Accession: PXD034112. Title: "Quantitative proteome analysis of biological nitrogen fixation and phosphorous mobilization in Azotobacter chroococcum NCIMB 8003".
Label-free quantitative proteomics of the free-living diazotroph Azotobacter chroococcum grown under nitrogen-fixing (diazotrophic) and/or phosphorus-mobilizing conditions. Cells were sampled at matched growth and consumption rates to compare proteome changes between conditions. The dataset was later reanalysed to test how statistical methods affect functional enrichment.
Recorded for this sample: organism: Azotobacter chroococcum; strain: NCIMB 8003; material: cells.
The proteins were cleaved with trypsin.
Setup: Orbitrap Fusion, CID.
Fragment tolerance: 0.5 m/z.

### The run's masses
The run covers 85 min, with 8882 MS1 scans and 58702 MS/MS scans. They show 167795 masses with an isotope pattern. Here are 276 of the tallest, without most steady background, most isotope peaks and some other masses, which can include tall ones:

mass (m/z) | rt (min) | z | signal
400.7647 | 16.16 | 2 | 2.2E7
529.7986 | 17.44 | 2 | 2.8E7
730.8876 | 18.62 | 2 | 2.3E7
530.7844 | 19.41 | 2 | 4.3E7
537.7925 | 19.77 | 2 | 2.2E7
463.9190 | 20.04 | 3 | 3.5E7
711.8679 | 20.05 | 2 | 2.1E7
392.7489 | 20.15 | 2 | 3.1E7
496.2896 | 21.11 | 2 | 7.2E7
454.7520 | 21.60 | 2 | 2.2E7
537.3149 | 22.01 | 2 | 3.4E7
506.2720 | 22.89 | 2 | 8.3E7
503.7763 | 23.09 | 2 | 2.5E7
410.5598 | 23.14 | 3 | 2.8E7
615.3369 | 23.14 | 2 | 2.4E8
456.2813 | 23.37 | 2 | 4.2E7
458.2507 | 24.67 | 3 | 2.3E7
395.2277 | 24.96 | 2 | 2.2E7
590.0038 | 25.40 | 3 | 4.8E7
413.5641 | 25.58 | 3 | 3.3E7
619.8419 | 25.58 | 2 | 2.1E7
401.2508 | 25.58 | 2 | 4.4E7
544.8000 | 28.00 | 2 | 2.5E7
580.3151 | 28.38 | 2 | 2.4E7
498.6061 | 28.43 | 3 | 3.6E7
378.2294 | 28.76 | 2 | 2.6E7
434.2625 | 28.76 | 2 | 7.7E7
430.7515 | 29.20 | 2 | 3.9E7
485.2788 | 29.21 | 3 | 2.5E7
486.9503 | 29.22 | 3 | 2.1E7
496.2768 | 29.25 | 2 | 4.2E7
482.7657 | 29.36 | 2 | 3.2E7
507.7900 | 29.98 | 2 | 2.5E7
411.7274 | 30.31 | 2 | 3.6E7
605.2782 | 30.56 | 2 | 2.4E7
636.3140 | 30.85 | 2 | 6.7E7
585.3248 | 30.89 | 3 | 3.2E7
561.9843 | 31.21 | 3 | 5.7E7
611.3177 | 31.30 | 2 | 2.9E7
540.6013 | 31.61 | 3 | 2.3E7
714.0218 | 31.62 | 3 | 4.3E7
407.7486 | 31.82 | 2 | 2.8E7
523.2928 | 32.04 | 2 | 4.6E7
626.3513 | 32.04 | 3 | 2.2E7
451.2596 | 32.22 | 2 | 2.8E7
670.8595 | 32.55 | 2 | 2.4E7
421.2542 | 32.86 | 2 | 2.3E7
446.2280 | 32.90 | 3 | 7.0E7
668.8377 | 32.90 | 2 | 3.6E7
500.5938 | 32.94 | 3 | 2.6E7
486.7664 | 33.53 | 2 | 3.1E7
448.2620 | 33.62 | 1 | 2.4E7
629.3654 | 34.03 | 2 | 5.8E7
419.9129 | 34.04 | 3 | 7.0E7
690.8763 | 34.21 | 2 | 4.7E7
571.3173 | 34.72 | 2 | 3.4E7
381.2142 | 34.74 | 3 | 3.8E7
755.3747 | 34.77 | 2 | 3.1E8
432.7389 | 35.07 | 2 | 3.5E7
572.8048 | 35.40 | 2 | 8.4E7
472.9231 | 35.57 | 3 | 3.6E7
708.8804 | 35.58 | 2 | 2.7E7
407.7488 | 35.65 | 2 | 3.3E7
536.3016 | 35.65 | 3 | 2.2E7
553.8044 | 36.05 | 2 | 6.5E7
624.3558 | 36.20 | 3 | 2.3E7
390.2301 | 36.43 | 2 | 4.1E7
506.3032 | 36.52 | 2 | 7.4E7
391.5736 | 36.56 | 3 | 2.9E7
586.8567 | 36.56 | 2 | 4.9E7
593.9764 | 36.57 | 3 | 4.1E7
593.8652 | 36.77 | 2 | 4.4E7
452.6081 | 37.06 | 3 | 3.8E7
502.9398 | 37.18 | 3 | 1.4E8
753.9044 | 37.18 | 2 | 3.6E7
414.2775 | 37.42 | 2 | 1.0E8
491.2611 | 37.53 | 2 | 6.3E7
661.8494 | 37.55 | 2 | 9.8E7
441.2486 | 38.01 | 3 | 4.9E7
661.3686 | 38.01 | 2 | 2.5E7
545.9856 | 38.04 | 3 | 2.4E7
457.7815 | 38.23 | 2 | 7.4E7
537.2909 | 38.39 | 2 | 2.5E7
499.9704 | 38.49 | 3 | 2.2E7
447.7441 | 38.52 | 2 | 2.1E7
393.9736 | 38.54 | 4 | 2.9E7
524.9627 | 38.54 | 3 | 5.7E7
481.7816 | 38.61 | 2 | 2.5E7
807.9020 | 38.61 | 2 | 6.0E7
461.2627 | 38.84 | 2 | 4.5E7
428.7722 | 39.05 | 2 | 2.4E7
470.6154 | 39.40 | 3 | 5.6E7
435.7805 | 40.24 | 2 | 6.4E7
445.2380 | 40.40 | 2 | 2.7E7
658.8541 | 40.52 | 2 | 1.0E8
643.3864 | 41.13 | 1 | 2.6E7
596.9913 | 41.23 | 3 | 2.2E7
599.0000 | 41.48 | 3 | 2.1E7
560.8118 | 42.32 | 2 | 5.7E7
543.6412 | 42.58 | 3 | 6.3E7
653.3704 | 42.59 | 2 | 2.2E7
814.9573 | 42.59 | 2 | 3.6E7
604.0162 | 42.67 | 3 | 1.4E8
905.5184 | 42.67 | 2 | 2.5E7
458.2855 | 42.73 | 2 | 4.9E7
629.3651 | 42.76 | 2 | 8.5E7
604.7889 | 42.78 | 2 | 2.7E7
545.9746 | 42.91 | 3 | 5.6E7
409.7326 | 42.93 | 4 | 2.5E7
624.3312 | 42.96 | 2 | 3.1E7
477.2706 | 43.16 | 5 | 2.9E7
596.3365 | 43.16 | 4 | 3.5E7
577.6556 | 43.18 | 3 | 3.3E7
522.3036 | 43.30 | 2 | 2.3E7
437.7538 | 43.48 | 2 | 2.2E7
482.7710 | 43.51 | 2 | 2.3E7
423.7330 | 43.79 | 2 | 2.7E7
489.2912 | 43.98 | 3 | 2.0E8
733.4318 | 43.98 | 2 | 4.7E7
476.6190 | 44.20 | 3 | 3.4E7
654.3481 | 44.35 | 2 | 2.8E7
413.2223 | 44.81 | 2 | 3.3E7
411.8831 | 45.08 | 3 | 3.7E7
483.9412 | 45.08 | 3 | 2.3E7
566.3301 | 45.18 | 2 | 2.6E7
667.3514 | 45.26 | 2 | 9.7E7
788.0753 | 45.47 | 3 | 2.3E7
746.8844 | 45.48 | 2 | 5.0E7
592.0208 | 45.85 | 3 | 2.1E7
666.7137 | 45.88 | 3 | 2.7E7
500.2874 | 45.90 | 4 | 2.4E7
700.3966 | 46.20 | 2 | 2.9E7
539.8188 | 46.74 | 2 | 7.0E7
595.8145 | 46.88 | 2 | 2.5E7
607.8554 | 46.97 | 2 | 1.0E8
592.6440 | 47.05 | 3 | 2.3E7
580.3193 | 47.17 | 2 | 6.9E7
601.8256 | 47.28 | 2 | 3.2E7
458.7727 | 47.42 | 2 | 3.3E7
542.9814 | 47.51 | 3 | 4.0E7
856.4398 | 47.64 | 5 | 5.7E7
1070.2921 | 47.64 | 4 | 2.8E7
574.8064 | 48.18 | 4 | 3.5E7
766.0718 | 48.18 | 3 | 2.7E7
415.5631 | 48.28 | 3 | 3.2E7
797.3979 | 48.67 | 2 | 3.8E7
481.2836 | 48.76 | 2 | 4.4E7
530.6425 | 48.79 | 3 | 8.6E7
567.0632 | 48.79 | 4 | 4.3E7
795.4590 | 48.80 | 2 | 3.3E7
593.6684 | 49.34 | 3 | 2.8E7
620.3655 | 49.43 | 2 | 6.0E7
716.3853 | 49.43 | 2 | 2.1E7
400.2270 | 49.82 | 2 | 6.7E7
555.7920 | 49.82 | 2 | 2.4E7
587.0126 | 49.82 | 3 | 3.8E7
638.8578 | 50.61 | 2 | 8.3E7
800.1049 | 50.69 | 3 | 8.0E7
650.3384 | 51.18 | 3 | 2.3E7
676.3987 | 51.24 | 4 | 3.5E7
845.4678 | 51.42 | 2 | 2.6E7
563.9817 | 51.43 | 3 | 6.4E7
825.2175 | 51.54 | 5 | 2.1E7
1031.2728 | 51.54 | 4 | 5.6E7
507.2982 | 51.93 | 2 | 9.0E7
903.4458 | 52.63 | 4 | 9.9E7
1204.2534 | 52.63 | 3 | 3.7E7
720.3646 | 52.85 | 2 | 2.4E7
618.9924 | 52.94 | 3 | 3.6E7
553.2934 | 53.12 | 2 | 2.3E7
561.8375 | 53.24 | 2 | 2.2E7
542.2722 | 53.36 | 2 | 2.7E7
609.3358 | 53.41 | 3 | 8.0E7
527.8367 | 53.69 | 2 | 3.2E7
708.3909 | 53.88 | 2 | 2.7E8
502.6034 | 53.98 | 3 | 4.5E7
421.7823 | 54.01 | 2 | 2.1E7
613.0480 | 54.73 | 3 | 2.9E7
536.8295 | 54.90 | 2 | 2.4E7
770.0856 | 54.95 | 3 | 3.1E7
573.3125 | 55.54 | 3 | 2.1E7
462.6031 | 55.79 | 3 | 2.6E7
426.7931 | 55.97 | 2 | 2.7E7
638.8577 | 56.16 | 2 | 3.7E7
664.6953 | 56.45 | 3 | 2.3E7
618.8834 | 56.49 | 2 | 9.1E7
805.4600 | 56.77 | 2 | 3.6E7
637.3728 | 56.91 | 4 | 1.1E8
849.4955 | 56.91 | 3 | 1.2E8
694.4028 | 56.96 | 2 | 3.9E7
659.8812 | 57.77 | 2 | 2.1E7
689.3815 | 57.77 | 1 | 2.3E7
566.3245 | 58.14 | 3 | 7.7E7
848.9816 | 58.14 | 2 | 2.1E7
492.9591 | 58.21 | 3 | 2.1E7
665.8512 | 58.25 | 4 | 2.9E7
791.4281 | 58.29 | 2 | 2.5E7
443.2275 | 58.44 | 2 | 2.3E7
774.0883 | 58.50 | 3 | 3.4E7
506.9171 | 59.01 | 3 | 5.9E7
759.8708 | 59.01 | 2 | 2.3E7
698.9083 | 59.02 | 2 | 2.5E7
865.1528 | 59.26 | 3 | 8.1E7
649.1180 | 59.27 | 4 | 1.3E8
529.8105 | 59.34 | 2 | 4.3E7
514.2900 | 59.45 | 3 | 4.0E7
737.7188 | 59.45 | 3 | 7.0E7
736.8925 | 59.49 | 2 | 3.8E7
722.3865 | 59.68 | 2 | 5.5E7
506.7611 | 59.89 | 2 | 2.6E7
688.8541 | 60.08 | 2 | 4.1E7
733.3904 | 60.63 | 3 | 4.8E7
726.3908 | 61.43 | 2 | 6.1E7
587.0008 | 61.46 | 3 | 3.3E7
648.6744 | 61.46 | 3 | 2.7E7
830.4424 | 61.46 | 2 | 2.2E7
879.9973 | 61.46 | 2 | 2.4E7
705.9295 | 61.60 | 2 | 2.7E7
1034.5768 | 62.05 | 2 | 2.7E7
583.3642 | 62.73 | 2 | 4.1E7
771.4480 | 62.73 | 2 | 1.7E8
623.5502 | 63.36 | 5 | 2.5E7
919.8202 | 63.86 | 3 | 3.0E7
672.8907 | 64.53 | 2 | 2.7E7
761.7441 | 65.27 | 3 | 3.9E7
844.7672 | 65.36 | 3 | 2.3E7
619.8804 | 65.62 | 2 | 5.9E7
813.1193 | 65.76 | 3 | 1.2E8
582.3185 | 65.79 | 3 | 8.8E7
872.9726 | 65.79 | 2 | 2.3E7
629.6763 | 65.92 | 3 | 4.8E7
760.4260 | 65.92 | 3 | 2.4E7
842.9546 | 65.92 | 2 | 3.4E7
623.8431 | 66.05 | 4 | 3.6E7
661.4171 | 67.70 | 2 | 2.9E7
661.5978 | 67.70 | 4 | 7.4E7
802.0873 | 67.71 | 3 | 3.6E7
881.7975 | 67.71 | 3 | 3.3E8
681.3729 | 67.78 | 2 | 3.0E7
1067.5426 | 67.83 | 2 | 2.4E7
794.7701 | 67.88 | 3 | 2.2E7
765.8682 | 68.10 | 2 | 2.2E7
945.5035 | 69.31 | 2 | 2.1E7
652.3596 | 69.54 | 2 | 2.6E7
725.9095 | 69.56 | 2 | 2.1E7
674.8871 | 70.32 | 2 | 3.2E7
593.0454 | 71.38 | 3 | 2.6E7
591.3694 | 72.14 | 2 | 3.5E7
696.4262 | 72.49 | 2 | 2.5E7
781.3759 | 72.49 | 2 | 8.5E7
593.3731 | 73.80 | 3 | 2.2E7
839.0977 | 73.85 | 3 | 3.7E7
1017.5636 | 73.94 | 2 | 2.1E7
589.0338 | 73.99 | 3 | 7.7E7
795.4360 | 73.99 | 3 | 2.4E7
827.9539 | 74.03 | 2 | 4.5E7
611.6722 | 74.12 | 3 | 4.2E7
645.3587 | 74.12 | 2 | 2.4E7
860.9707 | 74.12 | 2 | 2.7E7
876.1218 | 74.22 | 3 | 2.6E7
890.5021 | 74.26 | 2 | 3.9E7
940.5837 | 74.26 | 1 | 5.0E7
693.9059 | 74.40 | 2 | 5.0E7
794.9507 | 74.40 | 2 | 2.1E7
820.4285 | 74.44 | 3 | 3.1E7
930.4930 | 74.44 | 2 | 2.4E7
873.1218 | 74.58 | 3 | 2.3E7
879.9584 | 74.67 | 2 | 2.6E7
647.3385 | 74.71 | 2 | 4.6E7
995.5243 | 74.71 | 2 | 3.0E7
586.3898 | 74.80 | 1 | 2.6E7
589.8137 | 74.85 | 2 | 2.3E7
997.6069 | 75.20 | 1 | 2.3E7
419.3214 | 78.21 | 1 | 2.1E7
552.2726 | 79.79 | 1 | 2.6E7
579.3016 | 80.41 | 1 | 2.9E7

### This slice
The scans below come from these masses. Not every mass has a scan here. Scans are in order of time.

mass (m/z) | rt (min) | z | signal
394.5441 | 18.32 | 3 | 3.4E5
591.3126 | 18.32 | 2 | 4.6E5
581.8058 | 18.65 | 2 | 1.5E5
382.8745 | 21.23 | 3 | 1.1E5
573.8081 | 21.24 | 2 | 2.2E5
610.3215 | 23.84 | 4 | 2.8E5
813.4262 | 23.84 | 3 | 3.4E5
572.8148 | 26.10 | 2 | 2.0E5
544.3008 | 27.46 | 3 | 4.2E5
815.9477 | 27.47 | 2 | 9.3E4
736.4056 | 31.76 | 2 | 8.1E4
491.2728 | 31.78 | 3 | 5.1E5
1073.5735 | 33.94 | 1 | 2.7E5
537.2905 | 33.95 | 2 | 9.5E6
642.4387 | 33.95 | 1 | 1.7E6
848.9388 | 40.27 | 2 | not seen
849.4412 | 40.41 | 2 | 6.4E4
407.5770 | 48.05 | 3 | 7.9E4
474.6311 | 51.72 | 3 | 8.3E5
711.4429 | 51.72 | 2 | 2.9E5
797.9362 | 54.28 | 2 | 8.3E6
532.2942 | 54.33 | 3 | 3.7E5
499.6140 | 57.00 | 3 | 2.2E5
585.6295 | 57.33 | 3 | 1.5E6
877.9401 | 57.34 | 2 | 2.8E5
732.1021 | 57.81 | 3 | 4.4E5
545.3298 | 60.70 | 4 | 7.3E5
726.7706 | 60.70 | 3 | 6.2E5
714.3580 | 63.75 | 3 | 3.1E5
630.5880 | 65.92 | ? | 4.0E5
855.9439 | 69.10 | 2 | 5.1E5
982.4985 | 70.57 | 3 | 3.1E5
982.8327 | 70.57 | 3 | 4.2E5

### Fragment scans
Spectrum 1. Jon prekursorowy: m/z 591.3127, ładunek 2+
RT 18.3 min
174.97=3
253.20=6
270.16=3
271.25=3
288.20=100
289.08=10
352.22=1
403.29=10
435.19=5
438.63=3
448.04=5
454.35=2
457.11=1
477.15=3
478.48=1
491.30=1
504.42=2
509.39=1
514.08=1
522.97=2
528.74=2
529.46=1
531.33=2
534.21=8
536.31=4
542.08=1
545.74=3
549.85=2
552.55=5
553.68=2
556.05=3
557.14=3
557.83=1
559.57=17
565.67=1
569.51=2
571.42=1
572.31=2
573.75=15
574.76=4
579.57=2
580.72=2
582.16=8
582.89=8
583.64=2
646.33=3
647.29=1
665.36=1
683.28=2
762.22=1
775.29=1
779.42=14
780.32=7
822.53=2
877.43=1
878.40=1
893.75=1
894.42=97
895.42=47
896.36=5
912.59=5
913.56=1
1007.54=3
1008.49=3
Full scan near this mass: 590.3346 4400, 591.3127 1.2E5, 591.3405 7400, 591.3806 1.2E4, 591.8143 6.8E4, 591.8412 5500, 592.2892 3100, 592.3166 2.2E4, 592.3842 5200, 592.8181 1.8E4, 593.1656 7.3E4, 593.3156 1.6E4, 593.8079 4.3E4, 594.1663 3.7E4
Candidate: LRHEQDDLR - very strong
Marked peaks:
- 288.20: y2+
- 894.42: b7+
- 895.42: b7+ M+1
- 779.42: b6+
- 403.29: y3+
- 780.32: b6+ M+1
- 253.20: b2-NH3+
- 536.31: b4+
- 271.25: y2-NH3+
- 1007.54: b8+

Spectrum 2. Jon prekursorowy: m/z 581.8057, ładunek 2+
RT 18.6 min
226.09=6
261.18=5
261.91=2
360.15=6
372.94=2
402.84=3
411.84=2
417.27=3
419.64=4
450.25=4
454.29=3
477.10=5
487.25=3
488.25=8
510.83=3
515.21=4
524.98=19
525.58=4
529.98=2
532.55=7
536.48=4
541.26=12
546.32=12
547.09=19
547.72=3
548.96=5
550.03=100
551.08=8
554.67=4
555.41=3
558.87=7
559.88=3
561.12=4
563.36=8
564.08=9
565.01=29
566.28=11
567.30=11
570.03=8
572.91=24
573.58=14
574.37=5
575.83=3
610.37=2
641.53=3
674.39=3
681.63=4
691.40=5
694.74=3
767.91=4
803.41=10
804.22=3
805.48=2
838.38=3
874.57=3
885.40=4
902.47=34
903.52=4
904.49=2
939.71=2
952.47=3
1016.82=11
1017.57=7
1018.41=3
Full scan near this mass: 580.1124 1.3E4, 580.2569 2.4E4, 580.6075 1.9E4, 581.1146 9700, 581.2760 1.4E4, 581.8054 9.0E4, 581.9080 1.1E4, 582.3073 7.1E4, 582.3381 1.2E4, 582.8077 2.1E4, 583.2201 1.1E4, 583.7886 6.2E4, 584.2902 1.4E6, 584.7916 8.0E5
Candidate: M(ox)LREQEVNK - very strong
Marked peaks:
- 902.47: y7+
- 572.91: prec-H2O++
- 573.58: prec-NH3++
- 546.32: b4+
- 803.41: b6+
- 903.52: y7+ M+1
- 804.22: b6+ M+1
- 674.39: b5+
- 417.27: b3+

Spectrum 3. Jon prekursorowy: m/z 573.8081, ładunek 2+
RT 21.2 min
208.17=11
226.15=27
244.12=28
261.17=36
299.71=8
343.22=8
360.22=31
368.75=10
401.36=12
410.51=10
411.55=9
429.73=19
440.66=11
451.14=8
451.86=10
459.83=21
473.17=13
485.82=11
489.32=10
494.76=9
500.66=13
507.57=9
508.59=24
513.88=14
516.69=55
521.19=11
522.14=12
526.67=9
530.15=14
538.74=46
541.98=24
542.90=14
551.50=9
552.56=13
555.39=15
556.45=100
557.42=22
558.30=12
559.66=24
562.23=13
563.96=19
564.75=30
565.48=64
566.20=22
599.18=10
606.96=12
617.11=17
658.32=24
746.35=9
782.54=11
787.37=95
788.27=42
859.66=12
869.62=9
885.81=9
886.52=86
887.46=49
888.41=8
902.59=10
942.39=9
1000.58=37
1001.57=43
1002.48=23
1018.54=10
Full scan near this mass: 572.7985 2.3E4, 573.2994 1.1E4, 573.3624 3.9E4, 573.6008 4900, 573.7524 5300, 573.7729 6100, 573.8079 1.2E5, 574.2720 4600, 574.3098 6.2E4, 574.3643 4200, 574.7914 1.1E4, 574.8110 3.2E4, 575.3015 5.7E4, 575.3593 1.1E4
Compared with scan 2, this peptide measures about 16.00 Da lighter. Recurring here: scan 2's y7+. Shifted by that mass: that scan's b3+ to 401.36, b5+ to 658.32, b6+ to 787.37.
Candidate: MLREQEVNK - very strong
Marked peaks:
- 787.37: b6+
- 886.52: b7+
- 887.46: b7+ M+1
- 788.27: b6+ M+1
- 1000.58: b8+
- 261.17: y2+
- 360.22: y3+
- 564.75: prec-H2O++
- 244.12: y2-NH3+
- 658.32: b5+
- 401.36: b3+
- 451.86: y7++
- 902.59: y7+
- 489.32: y4+
- 746.35: y6+
- 343.22: y3-NH3+

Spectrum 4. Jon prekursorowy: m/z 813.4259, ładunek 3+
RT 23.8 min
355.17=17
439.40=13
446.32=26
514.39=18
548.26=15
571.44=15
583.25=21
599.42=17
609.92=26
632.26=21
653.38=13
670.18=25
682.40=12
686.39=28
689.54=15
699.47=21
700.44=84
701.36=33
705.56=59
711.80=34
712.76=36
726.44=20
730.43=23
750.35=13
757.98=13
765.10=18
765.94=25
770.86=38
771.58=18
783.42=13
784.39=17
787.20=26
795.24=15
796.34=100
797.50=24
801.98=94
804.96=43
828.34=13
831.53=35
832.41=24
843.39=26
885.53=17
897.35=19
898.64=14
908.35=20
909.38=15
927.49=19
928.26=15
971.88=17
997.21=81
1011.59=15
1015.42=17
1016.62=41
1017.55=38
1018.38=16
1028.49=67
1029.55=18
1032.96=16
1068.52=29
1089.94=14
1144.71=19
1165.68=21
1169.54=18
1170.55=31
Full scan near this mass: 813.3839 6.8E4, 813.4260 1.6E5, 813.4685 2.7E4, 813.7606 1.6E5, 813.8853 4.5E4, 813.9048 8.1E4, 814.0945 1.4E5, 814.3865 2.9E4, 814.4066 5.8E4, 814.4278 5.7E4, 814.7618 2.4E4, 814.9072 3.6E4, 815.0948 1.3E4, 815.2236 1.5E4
Candidate: SRVC(cam)QVTGKGPVTGNNISHANNK - very strong
Marked peaks:
- 997.21: b19++
- 705.56: b14-H2O++
- 1016.62: b9+
- 831.53: b7+
- 711.80: y14++
- 1170.55: b11+
- 1068.52: y10+
- 446.32: y4+
- 670.18: y6+
- 832.41: b7+ M+1
- 730.43: b6+
- 583.25: y5+
- 897.35: y8+
- 771.58: b15++
- 1169.54: y11+
- 1011.59: y9+
- 653.38: y6-NH3+
- 783.42: y7+
- 828.34: b16++

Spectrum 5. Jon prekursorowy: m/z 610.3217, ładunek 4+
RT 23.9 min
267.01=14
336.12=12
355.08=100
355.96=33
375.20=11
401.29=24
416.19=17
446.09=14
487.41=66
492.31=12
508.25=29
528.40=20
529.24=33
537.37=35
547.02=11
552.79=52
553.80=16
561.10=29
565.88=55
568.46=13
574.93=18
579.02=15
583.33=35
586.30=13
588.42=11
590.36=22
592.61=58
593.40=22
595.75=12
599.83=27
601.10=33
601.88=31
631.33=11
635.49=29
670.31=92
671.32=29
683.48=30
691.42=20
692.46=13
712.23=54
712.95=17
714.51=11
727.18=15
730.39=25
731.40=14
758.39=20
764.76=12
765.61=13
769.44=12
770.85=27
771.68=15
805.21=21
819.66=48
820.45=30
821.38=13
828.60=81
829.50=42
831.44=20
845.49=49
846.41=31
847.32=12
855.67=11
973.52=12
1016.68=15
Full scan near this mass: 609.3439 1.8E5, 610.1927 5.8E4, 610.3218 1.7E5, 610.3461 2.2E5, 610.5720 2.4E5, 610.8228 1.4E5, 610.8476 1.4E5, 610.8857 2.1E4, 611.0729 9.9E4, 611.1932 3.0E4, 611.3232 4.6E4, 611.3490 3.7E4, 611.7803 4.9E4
The same neutral mass as scan 4, at another charge and at about the same time. Shared peaks include that scan's b6+, b7+, b9+, b16++, y4+, y5+, y6+ and y14++.
Candidate: SRVC(cam)QVTGKGPVTGNNISHANNK - very strong
Marked peaks:
- 670.31: y6+
- 828.60: b16++
- 712.23: y14++
- 552.79: b16+++
- 537.37: b10++
- 583.33: y5+
- 683.48: y13++
- 671.32: y6+ M+1
- 730.39: b6+
- 831.44: b7+
- 416.19: b7++
- 1016.68: b9+
- 731.40: b6+ M+1
- 446.09: y4+
- 714.51: b14++
- 631.33: b5+
- 375.20: y3+

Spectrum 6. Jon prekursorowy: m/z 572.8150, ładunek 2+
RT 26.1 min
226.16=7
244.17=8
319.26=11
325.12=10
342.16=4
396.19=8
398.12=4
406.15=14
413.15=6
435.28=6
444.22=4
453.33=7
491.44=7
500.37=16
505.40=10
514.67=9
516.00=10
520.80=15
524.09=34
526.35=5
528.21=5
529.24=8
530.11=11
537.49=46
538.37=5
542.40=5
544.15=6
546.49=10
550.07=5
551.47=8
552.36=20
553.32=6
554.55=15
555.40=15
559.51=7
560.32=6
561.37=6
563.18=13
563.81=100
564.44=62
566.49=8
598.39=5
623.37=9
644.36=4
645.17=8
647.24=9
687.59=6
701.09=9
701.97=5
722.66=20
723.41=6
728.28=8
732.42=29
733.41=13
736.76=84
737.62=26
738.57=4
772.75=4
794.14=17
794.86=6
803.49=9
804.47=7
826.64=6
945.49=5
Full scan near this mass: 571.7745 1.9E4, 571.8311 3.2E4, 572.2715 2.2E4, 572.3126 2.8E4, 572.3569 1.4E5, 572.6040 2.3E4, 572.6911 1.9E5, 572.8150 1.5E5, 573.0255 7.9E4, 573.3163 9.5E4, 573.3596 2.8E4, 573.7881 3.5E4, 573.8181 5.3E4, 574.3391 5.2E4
Candidate: QAAAAGVAVSGSR - very strong
Marked peaks:
- 563.81: prec-H2O++
- 732.42: y8+
- 552.36: b7-NH3+
- 406.15: y4+
- 733.41: y8+ M+1
- 319.26: y3+
- 505.40: y5+
- 325.12: b4-NH3+
- 623.37: b8-NH3+
- 803.49: y9+
- 244.17: y2-H2O+
- 396.19: b5-NH3+
- 453.33: b6-NH3+
- 553.32: b7-NH3+ M+1
- 413.15: b5+
- 945.49: y11+
- 342.16: b4+

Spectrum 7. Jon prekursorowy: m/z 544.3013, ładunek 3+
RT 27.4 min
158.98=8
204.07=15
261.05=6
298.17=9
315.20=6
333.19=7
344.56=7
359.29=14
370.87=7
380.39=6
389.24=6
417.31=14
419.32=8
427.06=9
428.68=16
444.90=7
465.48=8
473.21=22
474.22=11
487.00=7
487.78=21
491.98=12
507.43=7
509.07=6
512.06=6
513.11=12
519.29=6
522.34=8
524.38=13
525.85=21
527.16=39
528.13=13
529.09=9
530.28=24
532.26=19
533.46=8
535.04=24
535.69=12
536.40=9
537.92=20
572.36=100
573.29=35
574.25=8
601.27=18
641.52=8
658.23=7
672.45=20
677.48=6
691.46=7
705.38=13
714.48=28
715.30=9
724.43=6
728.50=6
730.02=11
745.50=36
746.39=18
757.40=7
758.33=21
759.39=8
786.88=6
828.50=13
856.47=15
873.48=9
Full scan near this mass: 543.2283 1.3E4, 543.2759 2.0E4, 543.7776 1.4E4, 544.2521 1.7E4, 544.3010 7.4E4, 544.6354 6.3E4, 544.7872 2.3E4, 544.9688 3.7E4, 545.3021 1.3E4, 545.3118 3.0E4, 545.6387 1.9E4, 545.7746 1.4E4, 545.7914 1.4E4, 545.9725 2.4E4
Candidate: RTGSAVWQGNLKEGK - very strong
Marked peaks:
- 572.36: b6+
- 745.50: y7+
- 573.29: b6+ M+1
- 714.48: b13++
- 530.28: y9++
- 473.21: b5+
- 758.33: b7+
- 746.39: y7+ M+1
- 856.47: y8-NH3+
- 204.07: y2+
- 705.38: b13-H2O++
- 298.17: b3-NH3+
- 873.48: y8+
- 158.98: imm W
- 759.39: b7+ M+1
- 333.19: y3+
- 315.20: b3+

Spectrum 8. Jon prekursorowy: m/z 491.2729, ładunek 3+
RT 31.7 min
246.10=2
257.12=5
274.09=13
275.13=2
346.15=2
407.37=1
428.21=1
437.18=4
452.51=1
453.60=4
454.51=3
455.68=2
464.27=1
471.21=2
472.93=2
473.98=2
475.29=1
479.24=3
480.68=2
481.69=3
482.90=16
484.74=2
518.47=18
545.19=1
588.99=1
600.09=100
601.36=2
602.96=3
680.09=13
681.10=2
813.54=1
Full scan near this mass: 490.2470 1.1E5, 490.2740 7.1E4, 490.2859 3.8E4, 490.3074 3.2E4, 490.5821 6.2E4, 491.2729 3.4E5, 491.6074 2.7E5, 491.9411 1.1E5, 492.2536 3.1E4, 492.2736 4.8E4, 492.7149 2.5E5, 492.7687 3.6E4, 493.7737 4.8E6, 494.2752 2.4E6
Candidate: LC(cam)YAGSVLHAKPR - very strong
Marked peaks:
- 600.09: y11++
- 518.47: y10++
- 482.90: y9++
- 680.09: y12++
- 274.09: b2+
- 437.18: b3+
- 346.15: y10+++

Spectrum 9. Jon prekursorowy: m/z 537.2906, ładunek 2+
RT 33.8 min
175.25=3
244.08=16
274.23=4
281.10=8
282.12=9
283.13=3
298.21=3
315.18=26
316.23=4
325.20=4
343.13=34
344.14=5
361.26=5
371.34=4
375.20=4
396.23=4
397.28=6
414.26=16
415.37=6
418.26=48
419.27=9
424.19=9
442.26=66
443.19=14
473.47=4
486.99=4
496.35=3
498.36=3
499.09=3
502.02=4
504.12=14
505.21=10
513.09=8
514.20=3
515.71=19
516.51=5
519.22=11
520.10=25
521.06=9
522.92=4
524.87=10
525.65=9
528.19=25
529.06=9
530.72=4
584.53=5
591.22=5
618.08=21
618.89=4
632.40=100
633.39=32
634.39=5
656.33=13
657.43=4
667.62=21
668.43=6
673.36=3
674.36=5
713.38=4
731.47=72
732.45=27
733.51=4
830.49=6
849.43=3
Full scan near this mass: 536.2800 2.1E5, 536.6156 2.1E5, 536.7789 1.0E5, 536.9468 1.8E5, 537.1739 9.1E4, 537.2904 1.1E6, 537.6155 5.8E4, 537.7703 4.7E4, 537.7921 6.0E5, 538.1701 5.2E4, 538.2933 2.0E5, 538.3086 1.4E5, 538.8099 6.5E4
Candidate: AGDVVVDGSVR - very strong
Marked peaks:
- 632.40: y6+
- 731.47: y7+
- 442.26: b5+
- 418.26: y4+
- 343.13: b4+
- 633.39: y6+ M+1
- 732.45: y7+ M+1
- 315.18: a4+
- 528.19: prec-H2O++
- 244.08: b3+
- 414.26: a5+
- 443.19: b5+ M+1
- 656.33: b7+
- 424.19: b5-H2O+
- 419.27: y4+ M+1
- 830.49: y8+
- 361.26: y3+
- 274.23: y2+
- 657.43: b7+ M+1
- 325.20: b4-H2O+
- 175.25: y1+

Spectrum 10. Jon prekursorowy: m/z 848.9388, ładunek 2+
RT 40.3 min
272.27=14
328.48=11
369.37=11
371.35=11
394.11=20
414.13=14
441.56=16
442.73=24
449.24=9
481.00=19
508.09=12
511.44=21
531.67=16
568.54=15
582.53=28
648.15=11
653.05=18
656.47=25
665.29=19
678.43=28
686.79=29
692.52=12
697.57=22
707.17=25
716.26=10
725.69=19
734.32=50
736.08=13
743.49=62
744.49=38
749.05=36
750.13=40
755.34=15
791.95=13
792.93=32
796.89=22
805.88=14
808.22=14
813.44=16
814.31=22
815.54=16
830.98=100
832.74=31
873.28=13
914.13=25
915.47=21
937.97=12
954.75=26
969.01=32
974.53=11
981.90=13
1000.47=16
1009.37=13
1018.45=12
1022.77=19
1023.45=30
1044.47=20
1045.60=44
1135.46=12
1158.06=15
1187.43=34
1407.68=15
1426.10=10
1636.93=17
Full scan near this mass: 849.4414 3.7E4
Candidate: EAPAAAAAETASPSTVPR - very strong
Marked peaks:
- 743.49: y7+
- 744.49: y7+ M+1
- 749.05: y16++
- 1023.45: b12-H2O+
- 582.53: b7+
- 656.47: y6+
- 814.31: y8+
- 915.47: y9+
- 511.44: b6+
- 1044.47: y10+
- 1407.68: b16-H2O+
- 272.27: y2+
- 371.35: y3+
- 369.37: b4+

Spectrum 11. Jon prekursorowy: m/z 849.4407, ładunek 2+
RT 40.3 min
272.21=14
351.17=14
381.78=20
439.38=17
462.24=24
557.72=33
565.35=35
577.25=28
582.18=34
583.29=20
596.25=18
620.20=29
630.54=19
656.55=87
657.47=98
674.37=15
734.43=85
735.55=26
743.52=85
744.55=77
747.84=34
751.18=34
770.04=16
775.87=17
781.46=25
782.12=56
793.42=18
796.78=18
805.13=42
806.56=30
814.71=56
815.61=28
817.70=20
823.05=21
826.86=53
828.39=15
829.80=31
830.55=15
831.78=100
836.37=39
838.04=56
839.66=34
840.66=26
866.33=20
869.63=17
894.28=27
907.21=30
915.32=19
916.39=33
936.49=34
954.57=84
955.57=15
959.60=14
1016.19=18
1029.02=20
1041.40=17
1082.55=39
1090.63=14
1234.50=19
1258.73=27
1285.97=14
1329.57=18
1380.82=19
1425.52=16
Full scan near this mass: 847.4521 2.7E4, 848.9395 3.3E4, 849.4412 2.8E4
Candidate: EAPAAAAAETASPSTVPR selected as M+1 - moderate
Marked peaks:
- 656.55: y6+
- 743.52: y7+
- 954.57: b11+
- 814.71: y8+
- 582.18: b7+
- 839.66: prec-H2O++
- 936.49: b11-H2O+
- 815.61: y8+ M+1
- 1041.40: b12+
- 955.57: b11+ M+1
- 272.21: y2+
- 351.17: b4-H2O+

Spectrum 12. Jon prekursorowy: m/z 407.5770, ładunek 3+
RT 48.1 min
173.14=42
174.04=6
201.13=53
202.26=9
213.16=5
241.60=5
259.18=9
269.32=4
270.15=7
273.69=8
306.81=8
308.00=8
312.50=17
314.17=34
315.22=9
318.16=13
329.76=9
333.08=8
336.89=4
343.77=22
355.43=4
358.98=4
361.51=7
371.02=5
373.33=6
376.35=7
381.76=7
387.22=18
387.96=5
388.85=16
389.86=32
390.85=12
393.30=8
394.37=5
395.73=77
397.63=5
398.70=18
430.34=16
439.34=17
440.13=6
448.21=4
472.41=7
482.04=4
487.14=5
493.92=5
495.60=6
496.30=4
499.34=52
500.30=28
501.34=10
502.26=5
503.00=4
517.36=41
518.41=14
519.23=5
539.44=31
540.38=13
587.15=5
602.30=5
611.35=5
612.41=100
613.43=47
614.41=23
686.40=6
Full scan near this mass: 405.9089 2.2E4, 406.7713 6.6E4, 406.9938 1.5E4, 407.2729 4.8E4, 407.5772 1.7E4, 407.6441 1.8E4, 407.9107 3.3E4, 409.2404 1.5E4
Candidate: ETIRGFSGILK - very strong
Marked peaks:
- 517.36: y5+
- 343.77: b6-H2O++
- 387.22: b7-H2O++
- 439.34: y8++
- 430.34: y4+
- 518.41: y5+ M+1
- 259.18: y5++
- 373.33: y3+

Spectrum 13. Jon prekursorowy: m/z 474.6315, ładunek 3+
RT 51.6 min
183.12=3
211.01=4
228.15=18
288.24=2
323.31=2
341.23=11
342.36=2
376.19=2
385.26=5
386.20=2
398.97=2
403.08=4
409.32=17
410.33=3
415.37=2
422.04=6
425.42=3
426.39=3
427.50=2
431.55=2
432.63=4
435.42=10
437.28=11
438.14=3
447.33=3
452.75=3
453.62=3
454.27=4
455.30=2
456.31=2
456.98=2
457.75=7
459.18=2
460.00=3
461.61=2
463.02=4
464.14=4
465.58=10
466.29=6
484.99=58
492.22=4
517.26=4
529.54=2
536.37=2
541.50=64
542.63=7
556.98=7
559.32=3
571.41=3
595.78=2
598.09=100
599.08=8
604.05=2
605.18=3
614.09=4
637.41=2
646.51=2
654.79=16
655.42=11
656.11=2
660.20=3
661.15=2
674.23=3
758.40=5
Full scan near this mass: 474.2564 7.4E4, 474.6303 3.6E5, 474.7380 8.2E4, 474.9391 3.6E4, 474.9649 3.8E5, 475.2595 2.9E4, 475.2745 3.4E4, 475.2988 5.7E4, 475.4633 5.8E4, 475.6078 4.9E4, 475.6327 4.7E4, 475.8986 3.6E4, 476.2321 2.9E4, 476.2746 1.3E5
Candidate: LNLLVNALGKNPR - very strong
Marked peaks:
- 598.09: y11++
- 541.50: y10++
- 484.99: y9++
- 228.15: b2+
- 654.79: y12++
- 437.28: b4-NH3+ or y12+++
- 341.23: b3+
- 435.42: y8++
- 454.27: b4+
- 571.41: y5+

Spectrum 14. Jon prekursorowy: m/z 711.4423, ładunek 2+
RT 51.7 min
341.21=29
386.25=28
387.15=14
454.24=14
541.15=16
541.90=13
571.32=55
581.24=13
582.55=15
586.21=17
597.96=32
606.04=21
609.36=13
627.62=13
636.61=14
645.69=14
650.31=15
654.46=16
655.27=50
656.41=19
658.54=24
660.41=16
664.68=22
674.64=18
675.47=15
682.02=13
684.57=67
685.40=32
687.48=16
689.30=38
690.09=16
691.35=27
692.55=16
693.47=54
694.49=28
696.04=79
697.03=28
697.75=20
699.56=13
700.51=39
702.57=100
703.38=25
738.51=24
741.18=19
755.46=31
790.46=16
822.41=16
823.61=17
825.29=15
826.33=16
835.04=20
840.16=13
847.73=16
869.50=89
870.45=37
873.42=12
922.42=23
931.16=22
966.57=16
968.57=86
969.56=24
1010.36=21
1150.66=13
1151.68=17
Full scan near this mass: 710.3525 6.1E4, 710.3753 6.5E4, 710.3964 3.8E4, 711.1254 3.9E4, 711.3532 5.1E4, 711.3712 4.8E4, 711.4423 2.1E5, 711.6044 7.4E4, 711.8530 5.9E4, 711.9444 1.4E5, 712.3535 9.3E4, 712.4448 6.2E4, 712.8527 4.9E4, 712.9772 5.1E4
The same neutral mass as scan 13, at another charge and at about the same time. Recurring here: scan 13's b3+, b4+, y5+, y11++ and y12++.
Candidate: LNLLVNALGKNPR - very strong
Marked peaks:
- 702.57: prec-H2O++
- 869.50: y8+
- 968.57: y9+
- 684.57: y6+
- 571.32: y5+
- 655.27: y12++
- 870.45: y8+ M+1
- 685.40: y6+ M+1
- 597.96: y11++
- 755.46: y7+
- 341.21: b3+
- 386.25: y3+
- 969.56: y9+ M+1
- 738.51: b7+
- 454.24: b4+
- 1150.66: b11+

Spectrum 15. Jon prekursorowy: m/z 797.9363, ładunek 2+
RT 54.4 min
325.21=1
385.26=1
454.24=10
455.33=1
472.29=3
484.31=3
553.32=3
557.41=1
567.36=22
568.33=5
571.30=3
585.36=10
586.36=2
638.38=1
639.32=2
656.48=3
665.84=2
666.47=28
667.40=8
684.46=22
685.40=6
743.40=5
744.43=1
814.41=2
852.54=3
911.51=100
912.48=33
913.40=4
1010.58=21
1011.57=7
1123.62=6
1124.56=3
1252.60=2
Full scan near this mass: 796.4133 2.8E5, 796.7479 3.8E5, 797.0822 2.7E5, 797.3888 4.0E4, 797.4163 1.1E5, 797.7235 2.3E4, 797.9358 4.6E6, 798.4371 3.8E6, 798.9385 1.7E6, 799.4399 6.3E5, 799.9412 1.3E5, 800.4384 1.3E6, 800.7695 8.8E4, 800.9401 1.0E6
Candidate: SIAAEIVPAPAAAEER - strong
Marked peaks:
- 911.51: y9+
- 912.48: y9+ M+1
- 666.47: b7-H2O+
- 567.36: b6-H2O+
- 684.46: b7+
- 1010.58: y10+
- 454.24: b5-H2O+
- 585.36: b6+
- 1011.57: y10+ M+1
- 1123.62: y11+
- 685.40: b7+ M+1
- 743.40: y7+
- 553.32: y11-H2O++
- 472.29: b5+
- 656.48: a7+
- 852.54: b9+
- 1124.56: y11+ M+1
- 586.36: b6+ M+1
- 744.43: y7+ M+1
- 455.33: b5-H2O+ M+1
- 325.21: b4-H2O+

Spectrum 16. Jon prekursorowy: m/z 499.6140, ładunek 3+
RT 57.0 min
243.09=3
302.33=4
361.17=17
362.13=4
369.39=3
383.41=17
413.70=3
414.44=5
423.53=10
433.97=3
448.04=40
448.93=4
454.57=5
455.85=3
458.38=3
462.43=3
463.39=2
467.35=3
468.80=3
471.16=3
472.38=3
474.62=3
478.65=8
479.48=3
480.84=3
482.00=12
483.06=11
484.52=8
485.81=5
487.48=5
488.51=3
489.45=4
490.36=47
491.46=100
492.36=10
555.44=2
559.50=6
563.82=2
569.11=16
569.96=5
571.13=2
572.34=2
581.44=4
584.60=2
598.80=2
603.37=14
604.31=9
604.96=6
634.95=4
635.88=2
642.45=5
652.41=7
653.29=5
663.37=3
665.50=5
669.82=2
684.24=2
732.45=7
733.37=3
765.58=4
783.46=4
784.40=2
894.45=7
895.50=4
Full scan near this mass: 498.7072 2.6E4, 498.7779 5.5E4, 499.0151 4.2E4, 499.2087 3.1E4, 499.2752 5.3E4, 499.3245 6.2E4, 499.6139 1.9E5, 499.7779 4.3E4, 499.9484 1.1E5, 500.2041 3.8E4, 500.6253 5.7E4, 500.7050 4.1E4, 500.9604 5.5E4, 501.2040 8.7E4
Candidate: DRLPVALELEADR - very strong
Marked peaks:
- 490.36: y4+
- 448.04: b8++
- 383.41: b7++
- 361.17: y3+
- 569.11: b10++
- 603.37: y5+
- 423.53: y7++
- 894.45: b8+
- 652.41: b6+
- 732.45: y6+
- 362.13: y3+ M+1
- 895.50: b8+ M+1
- 581.44: b5+
- 765.58: b7+
- 733.37: y6+ M+1

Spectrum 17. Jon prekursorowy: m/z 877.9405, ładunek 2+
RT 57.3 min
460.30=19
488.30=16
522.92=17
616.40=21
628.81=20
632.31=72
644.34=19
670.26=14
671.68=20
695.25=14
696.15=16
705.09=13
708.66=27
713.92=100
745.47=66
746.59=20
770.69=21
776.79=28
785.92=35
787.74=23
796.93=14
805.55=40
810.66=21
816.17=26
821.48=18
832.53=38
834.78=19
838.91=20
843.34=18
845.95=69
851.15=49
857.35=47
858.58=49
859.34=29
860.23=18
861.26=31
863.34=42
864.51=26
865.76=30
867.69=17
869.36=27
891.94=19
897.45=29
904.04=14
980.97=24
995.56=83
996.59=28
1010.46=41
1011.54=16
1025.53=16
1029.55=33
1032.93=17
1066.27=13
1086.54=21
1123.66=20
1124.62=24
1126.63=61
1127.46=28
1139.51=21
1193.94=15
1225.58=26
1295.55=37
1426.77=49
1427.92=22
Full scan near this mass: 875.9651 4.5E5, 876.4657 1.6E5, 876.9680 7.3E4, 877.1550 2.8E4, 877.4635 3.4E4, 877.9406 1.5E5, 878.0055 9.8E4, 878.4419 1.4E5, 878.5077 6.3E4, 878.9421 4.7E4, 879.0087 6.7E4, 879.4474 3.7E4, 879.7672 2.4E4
Candidate: ANQSEVMHIIGDVEGR - strong
Marked peaks:
- 995.56: y9+
- 632.31: y6+
- 745.47: y7+
- 1126.63: y10+
- 858.58: y8+
- 1010.46: b9+
- 1295.55: b12+
- 897.45: b8+
- 1127.46: y10+ M+1
- 996.59: y9+ M+1
- 1225.58: y11+
- 746.59: y7+ M+1
- 1123.66: b10+
- 460.30: y4+
- 1011.54: b9+ M+1

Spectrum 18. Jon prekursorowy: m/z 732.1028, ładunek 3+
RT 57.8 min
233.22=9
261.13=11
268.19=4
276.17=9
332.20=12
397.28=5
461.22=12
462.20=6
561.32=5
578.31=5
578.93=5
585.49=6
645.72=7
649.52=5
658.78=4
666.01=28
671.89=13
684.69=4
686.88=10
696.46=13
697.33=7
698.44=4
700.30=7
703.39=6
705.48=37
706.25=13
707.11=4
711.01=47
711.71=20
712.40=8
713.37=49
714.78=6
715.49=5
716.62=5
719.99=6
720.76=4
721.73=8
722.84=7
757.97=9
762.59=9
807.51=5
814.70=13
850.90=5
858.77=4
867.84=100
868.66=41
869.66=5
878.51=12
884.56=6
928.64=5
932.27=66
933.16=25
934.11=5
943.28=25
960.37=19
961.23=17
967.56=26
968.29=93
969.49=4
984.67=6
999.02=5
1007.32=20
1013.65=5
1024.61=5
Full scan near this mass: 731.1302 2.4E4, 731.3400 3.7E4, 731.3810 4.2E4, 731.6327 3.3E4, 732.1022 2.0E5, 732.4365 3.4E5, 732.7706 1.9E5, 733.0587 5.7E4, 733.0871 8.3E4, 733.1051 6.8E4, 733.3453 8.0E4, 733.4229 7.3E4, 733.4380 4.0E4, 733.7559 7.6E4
Candidate: M(ox)LAEPLLIKRPLLEVGETR - very strong
Marked peaks:
- 867.84: y15++
- 932.27: y16++
- 967.56: y17++
- 960.37: b17++
- 696.46: b12++
- 461.22: b4+
- 332.20: b3+
- 261.13: b2+
- 233.22: a2+
- 276.17: y2+
- 762.59: y13++
- 585.49: y10++
- 1013.65: y9+
- 561.32: y5+
- 649.52: y11++

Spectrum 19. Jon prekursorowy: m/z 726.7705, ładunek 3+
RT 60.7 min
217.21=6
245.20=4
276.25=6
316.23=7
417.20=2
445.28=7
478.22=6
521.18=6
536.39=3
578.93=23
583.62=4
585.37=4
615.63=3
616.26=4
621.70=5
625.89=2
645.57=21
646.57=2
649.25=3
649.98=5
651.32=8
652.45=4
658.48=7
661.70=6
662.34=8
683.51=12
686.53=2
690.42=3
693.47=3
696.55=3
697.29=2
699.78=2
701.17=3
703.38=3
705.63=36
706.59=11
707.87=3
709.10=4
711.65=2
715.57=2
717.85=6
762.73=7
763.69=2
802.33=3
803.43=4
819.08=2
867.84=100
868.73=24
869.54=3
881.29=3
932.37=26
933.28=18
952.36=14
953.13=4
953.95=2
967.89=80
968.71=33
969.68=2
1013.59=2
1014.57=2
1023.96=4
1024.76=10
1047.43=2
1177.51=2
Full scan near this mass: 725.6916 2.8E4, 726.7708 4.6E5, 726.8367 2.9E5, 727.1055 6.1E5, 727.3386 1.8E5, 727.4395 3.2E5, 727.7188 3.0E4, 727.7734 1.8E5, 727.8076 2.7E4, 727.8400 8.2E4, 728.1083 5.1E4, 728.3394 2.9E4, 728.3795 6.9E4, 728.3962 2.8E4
Relative to scan 18, this peptide measures about 16.00 Da lighter. Recurring here: that scan's y2+, y9+, y10++, y13++, y15++, y16++ and y17++. Moved by the same mass, divided by the ion's charge: that scan's b2+ to 245.20, b3+ to 316.23, b17++ to 952.36.
Candidate: MLAEPLLIKRPLLEVGETR - very strong
Marked peaks:
- 867.84: y15++
- 967.89: y17++
- 705.63: y12++
- 932.37: y16++
- 578.93: y15+++
- 645.57: y17+++
- 952.36: b17++
- 683.51: y18+++
- 762.73: y13++
- 316.23: b3+
- 217.21: a2+
- 276.25: y2+
- 583.62: b10++
- 245.20: b2+
- 585.37: y10++
- 803.43: y7+
- 690.42: y6+
- 1013.59: y9+
- 1014.57: y9+ M+1

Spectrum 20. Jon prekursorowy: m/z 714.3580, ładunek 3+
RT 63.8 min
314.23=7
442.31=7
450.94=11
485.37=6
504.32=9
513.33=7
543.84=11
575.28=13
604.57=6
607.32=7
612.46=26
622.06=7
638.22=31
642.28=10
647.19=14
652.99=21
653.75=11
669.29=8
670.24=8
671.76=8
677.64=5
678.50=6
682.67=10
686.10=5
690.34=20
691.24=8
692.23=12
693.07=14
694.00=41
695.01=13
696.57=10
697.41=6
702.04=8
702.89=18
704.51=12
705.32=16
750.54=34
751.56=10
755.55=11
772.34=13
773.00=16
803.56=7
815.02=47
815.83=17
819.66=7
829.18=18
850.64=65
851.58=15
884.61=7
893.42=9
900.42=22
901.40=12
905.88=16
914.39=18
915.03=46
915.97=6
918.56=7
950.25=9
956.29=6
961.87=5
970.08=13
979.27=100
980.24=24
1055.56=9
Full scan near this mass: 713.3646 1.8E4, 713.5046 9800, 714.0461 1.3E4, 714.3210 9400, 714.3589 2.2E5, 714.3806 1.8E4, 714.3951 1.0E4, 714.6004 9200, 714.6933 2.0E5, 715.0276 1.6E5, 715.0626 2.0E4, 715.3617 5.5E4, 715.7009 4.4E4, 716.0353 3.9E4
Candidate: ALEQAELYHWPLDAEAER - very strong
Marked peaks:
- 979.27: y16++
- 850.64: y14++
- 815.02: y13++
- 694.00: y11++
- 750.54: y12++
- 612.46: y10++ or b10-H2O++
- 900.42: y8+
- 690.34: y6+
- 914.39: y15++
- 575.28: y5+
- 901.40: y8+ M+1
- 755.55: b7+
- 543.84: y9++ or y13+++
- 642.28: b6+
- 1055.56: b9+
- 504.32: y4+
- 670.24: b11++
- 691.24: y6+ M+1
- 918.56: b8+
- 442.31: b4+
- 314.23: b3+
- 513.33: b5+
- 819.66: b14++
- 803.56: y7+
- 485.37: a5+

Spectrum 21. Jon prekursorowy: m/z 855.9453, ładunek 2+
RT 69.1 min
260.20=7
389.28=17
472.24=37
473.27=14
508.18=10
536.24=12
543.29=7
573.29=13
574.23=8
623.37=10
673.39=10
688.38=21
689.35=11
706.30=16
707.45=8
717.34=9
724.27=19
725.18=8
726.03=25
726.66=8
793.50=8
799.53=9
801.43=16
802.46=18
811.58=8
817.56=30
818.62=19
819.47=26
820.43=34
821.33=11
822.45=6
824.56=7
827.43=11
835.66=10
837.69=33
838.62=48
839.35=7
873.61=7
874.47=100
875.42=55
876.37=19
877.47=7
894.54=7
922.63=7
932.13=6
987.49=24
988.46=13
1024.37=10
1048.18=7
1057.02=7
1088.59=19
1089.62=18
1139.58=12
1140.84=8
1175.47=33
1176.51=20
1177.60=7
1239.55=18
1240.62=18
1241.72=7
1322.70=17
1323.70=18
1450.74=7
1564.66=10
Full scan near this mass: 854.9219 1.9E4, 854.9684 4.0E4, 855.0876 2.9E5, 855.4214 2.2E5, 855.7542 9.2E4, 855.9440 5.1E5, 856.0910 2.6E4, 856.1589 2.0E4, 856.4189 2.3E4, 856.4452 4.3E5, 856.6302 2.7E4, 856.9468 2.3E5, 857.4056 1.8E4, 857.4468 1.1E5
Candidate: IFQFSTIGEDTPDLK - very strong
Marked peaks:
- 874.47: y8+
- 875.42: y8+ M+1
- 472.24: y4+
- 820.43: b7-NH3+
- 1175.47: y11+
- 837.69: b7+
- 817.56: y7+
- 819.47: b7-H2O+
- 726.03: y13++
- 987.49: y9+
- 688.38: y6+
- 1176.51: y11+ M+1
- 724.27: b6+
- 1088.59: y10+
- 818.62: y7+ M+1
- 1239.55: b11+
- 1323.70: y12+ M+1
- 1322.70: y12+
- 389.28: b3+
- 706.30: b6-H2O+
- 473.27: y4+ M+1
- 988.46: y9+ M+1
- 573.29: y5+
- 536.24: b4+
- 689.35: y6+ M+1
- 821.33: b7-NH3+ M+1
- 623.37: b5+
- 1564.66: b14+
- 508.18: a4+
- 799.53: y14++ or y7-H2O+
- 725.18: b6+ M+1
- 1450.74: y13+
- 260.20: y2+
- 894.54: b8+

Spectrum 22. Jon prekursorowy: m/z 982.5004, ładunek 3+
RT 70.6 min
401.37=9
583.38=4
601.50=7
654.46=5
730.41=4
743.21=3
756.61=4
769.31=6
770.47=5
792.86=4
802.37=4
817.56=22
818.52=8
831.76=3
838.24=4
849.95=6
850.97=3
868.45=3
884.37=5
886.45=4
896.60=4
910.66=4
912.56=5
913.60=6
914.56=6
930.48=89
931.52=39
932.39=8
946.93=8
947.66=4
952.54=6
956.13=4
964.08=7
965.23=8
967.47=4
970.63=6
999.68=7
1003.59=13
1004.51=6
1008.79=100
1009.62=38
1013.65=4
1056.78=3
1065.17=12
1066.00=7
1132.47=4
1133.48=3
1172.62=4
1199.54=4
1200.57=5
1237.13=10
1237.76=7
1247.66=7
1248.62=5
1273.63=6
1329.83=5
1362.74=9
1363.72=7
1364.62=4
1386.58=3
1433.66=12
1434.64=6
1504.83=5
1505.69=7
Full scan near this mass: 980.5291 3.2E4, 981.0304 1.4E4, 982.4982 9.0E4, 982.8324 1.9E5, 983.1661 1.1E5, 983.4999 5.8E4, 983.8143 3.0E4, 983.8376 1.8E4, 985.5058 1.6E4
Candidate: C(cam)KSTINLIPGDEIAADDEGESESLLLR - very strong
Marked peaks:
- 1008.79: y19++
- 930.48: b8+
- 817.56: y7+
- 1003.59: y9+
- 1433.66: y13+
- 1065.17: b20++ or y20++
- 1362.74: y12+
- 401.37: y3+
- 818.52: y7+ M+1
- 1247.66: y11+
- 1363.72: y12+ M+1
- 601.50: y5+
- 913.60: b8-NH3+
- 849.95: b16++
- 1434.64: y13+ M+1
- 1004.51: y9+ M+1
- 1504.83: y14+
- 1248.62: y11+ M+1
- 912.56: b8-H2O+

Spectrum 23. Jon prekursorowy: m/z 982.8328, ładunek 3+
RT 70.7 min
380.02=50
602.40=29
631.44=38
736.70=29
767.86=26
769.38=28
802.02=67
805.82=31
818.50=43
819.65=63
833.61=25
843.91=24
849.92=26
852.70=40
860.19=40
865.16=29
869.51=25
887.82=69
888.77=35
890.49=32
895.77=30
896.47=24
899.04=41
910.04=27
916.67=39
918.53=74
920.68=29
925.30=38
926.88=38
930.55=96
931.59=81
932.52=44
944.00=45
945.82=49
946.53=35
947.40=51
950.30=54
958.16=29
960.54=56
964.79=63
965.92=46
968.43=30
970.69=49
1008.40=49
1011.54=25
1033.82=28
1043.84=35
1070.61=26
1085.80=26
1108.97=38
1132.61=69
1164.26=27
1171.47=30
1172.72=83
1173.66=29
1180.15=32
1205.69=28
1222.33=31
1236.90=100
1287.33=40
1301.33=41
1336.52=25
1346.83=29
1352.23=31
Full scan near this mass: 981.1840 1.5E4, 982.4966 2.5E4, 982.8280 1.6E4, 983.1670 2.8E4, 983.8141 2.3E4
Candidate: C(cam)KSTINLIPGDEIAADDEGESESLLLR selected as M+1 - moderate
Marked peaks:
- 930.55: b8+
- 1132.61: y10+
- 1008.40: y19++
- 1108.97: b21++
- 946.53: y8+
- 865.16: y16-H2O++
- 1164.26: b22-H2O++
- 849.92: b16++

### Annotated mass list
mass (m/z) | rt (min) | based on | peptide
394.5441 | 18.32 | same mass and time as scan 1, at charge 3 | LRHEQDDLR
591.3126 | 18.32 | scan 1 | LRHEQDDLR
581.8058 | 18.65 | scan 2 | M(ox)LREQEVNK
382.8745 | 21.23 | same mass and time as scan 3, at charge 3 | MLREQEVNK
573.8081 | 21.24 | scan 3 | MLREQEVNK
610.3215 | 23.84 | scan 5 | SRVC(cam)QVTGKGPVTGNNISHANNK
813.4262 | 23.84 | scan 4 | SRVC(cam)QVTGKGPVTGNNISHANNK
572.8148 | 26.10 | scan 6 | QAAAAGVAVSGSR
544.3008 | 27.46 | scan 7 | RTGSAVWQGNLKEGK
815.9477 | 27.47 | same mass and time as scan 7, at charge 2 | RTGSAVWQGNLKEGK
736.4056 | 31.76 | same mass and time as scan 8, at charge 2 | LC(cam)YAGSVLHAKPR
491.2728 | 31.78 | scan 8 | LC(cam)YAGSVLHAKPR
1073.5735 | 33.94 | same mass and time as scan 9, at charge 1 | AGDVVVDGSVR
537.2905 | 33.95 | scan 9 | AGDVVVDGSVR
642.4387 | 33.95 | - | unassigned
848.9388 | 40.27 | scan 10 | EAPAAAAAETASPSTVPR
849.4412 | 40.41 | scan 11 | EAPAAAAAETASPSTVPR selected as M+1 (uncertain)
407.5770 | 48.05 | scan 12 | ETIRGFSGILK
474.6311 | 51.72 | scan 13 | LNLLVNALGKNPR
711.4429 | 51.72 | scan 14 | LNLLVNALGKNPR
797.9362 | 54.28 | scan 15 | SIAAEIVPAPAAAEER
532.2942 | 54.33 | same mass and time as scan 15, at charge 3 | SIAAEIVPAPAAAEER
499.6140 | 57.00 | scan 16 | DRLPVALELEADR
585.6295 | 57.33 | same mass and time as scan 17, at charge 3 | ANQSEVMHIIGDVEGR
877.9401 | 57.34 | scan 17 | ANQSEVMHIIGDVEGR
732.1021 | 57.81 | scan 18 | M(ox)LAEPLLIKRPLLEVGETR
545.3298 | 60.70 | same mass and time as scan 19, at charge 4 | MLAEPLLIKRPLLEVGETR
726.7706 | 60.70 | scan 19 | MLAEPLLIKRPLLEVGETR
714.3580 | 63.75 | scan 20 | ALEQAELYHWPLDAEAER
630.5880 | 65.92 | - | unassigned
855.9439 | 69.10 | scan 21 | IFQFSTIGEDTPDLK
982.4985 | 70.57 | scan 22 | C(cam)KSTINLIPGDEIAADDEGESESLLLR
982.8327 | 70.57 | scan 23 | C(cam)KSTINLIPGDEIAADDEGESESLLLR selected as M+1 (uncertain)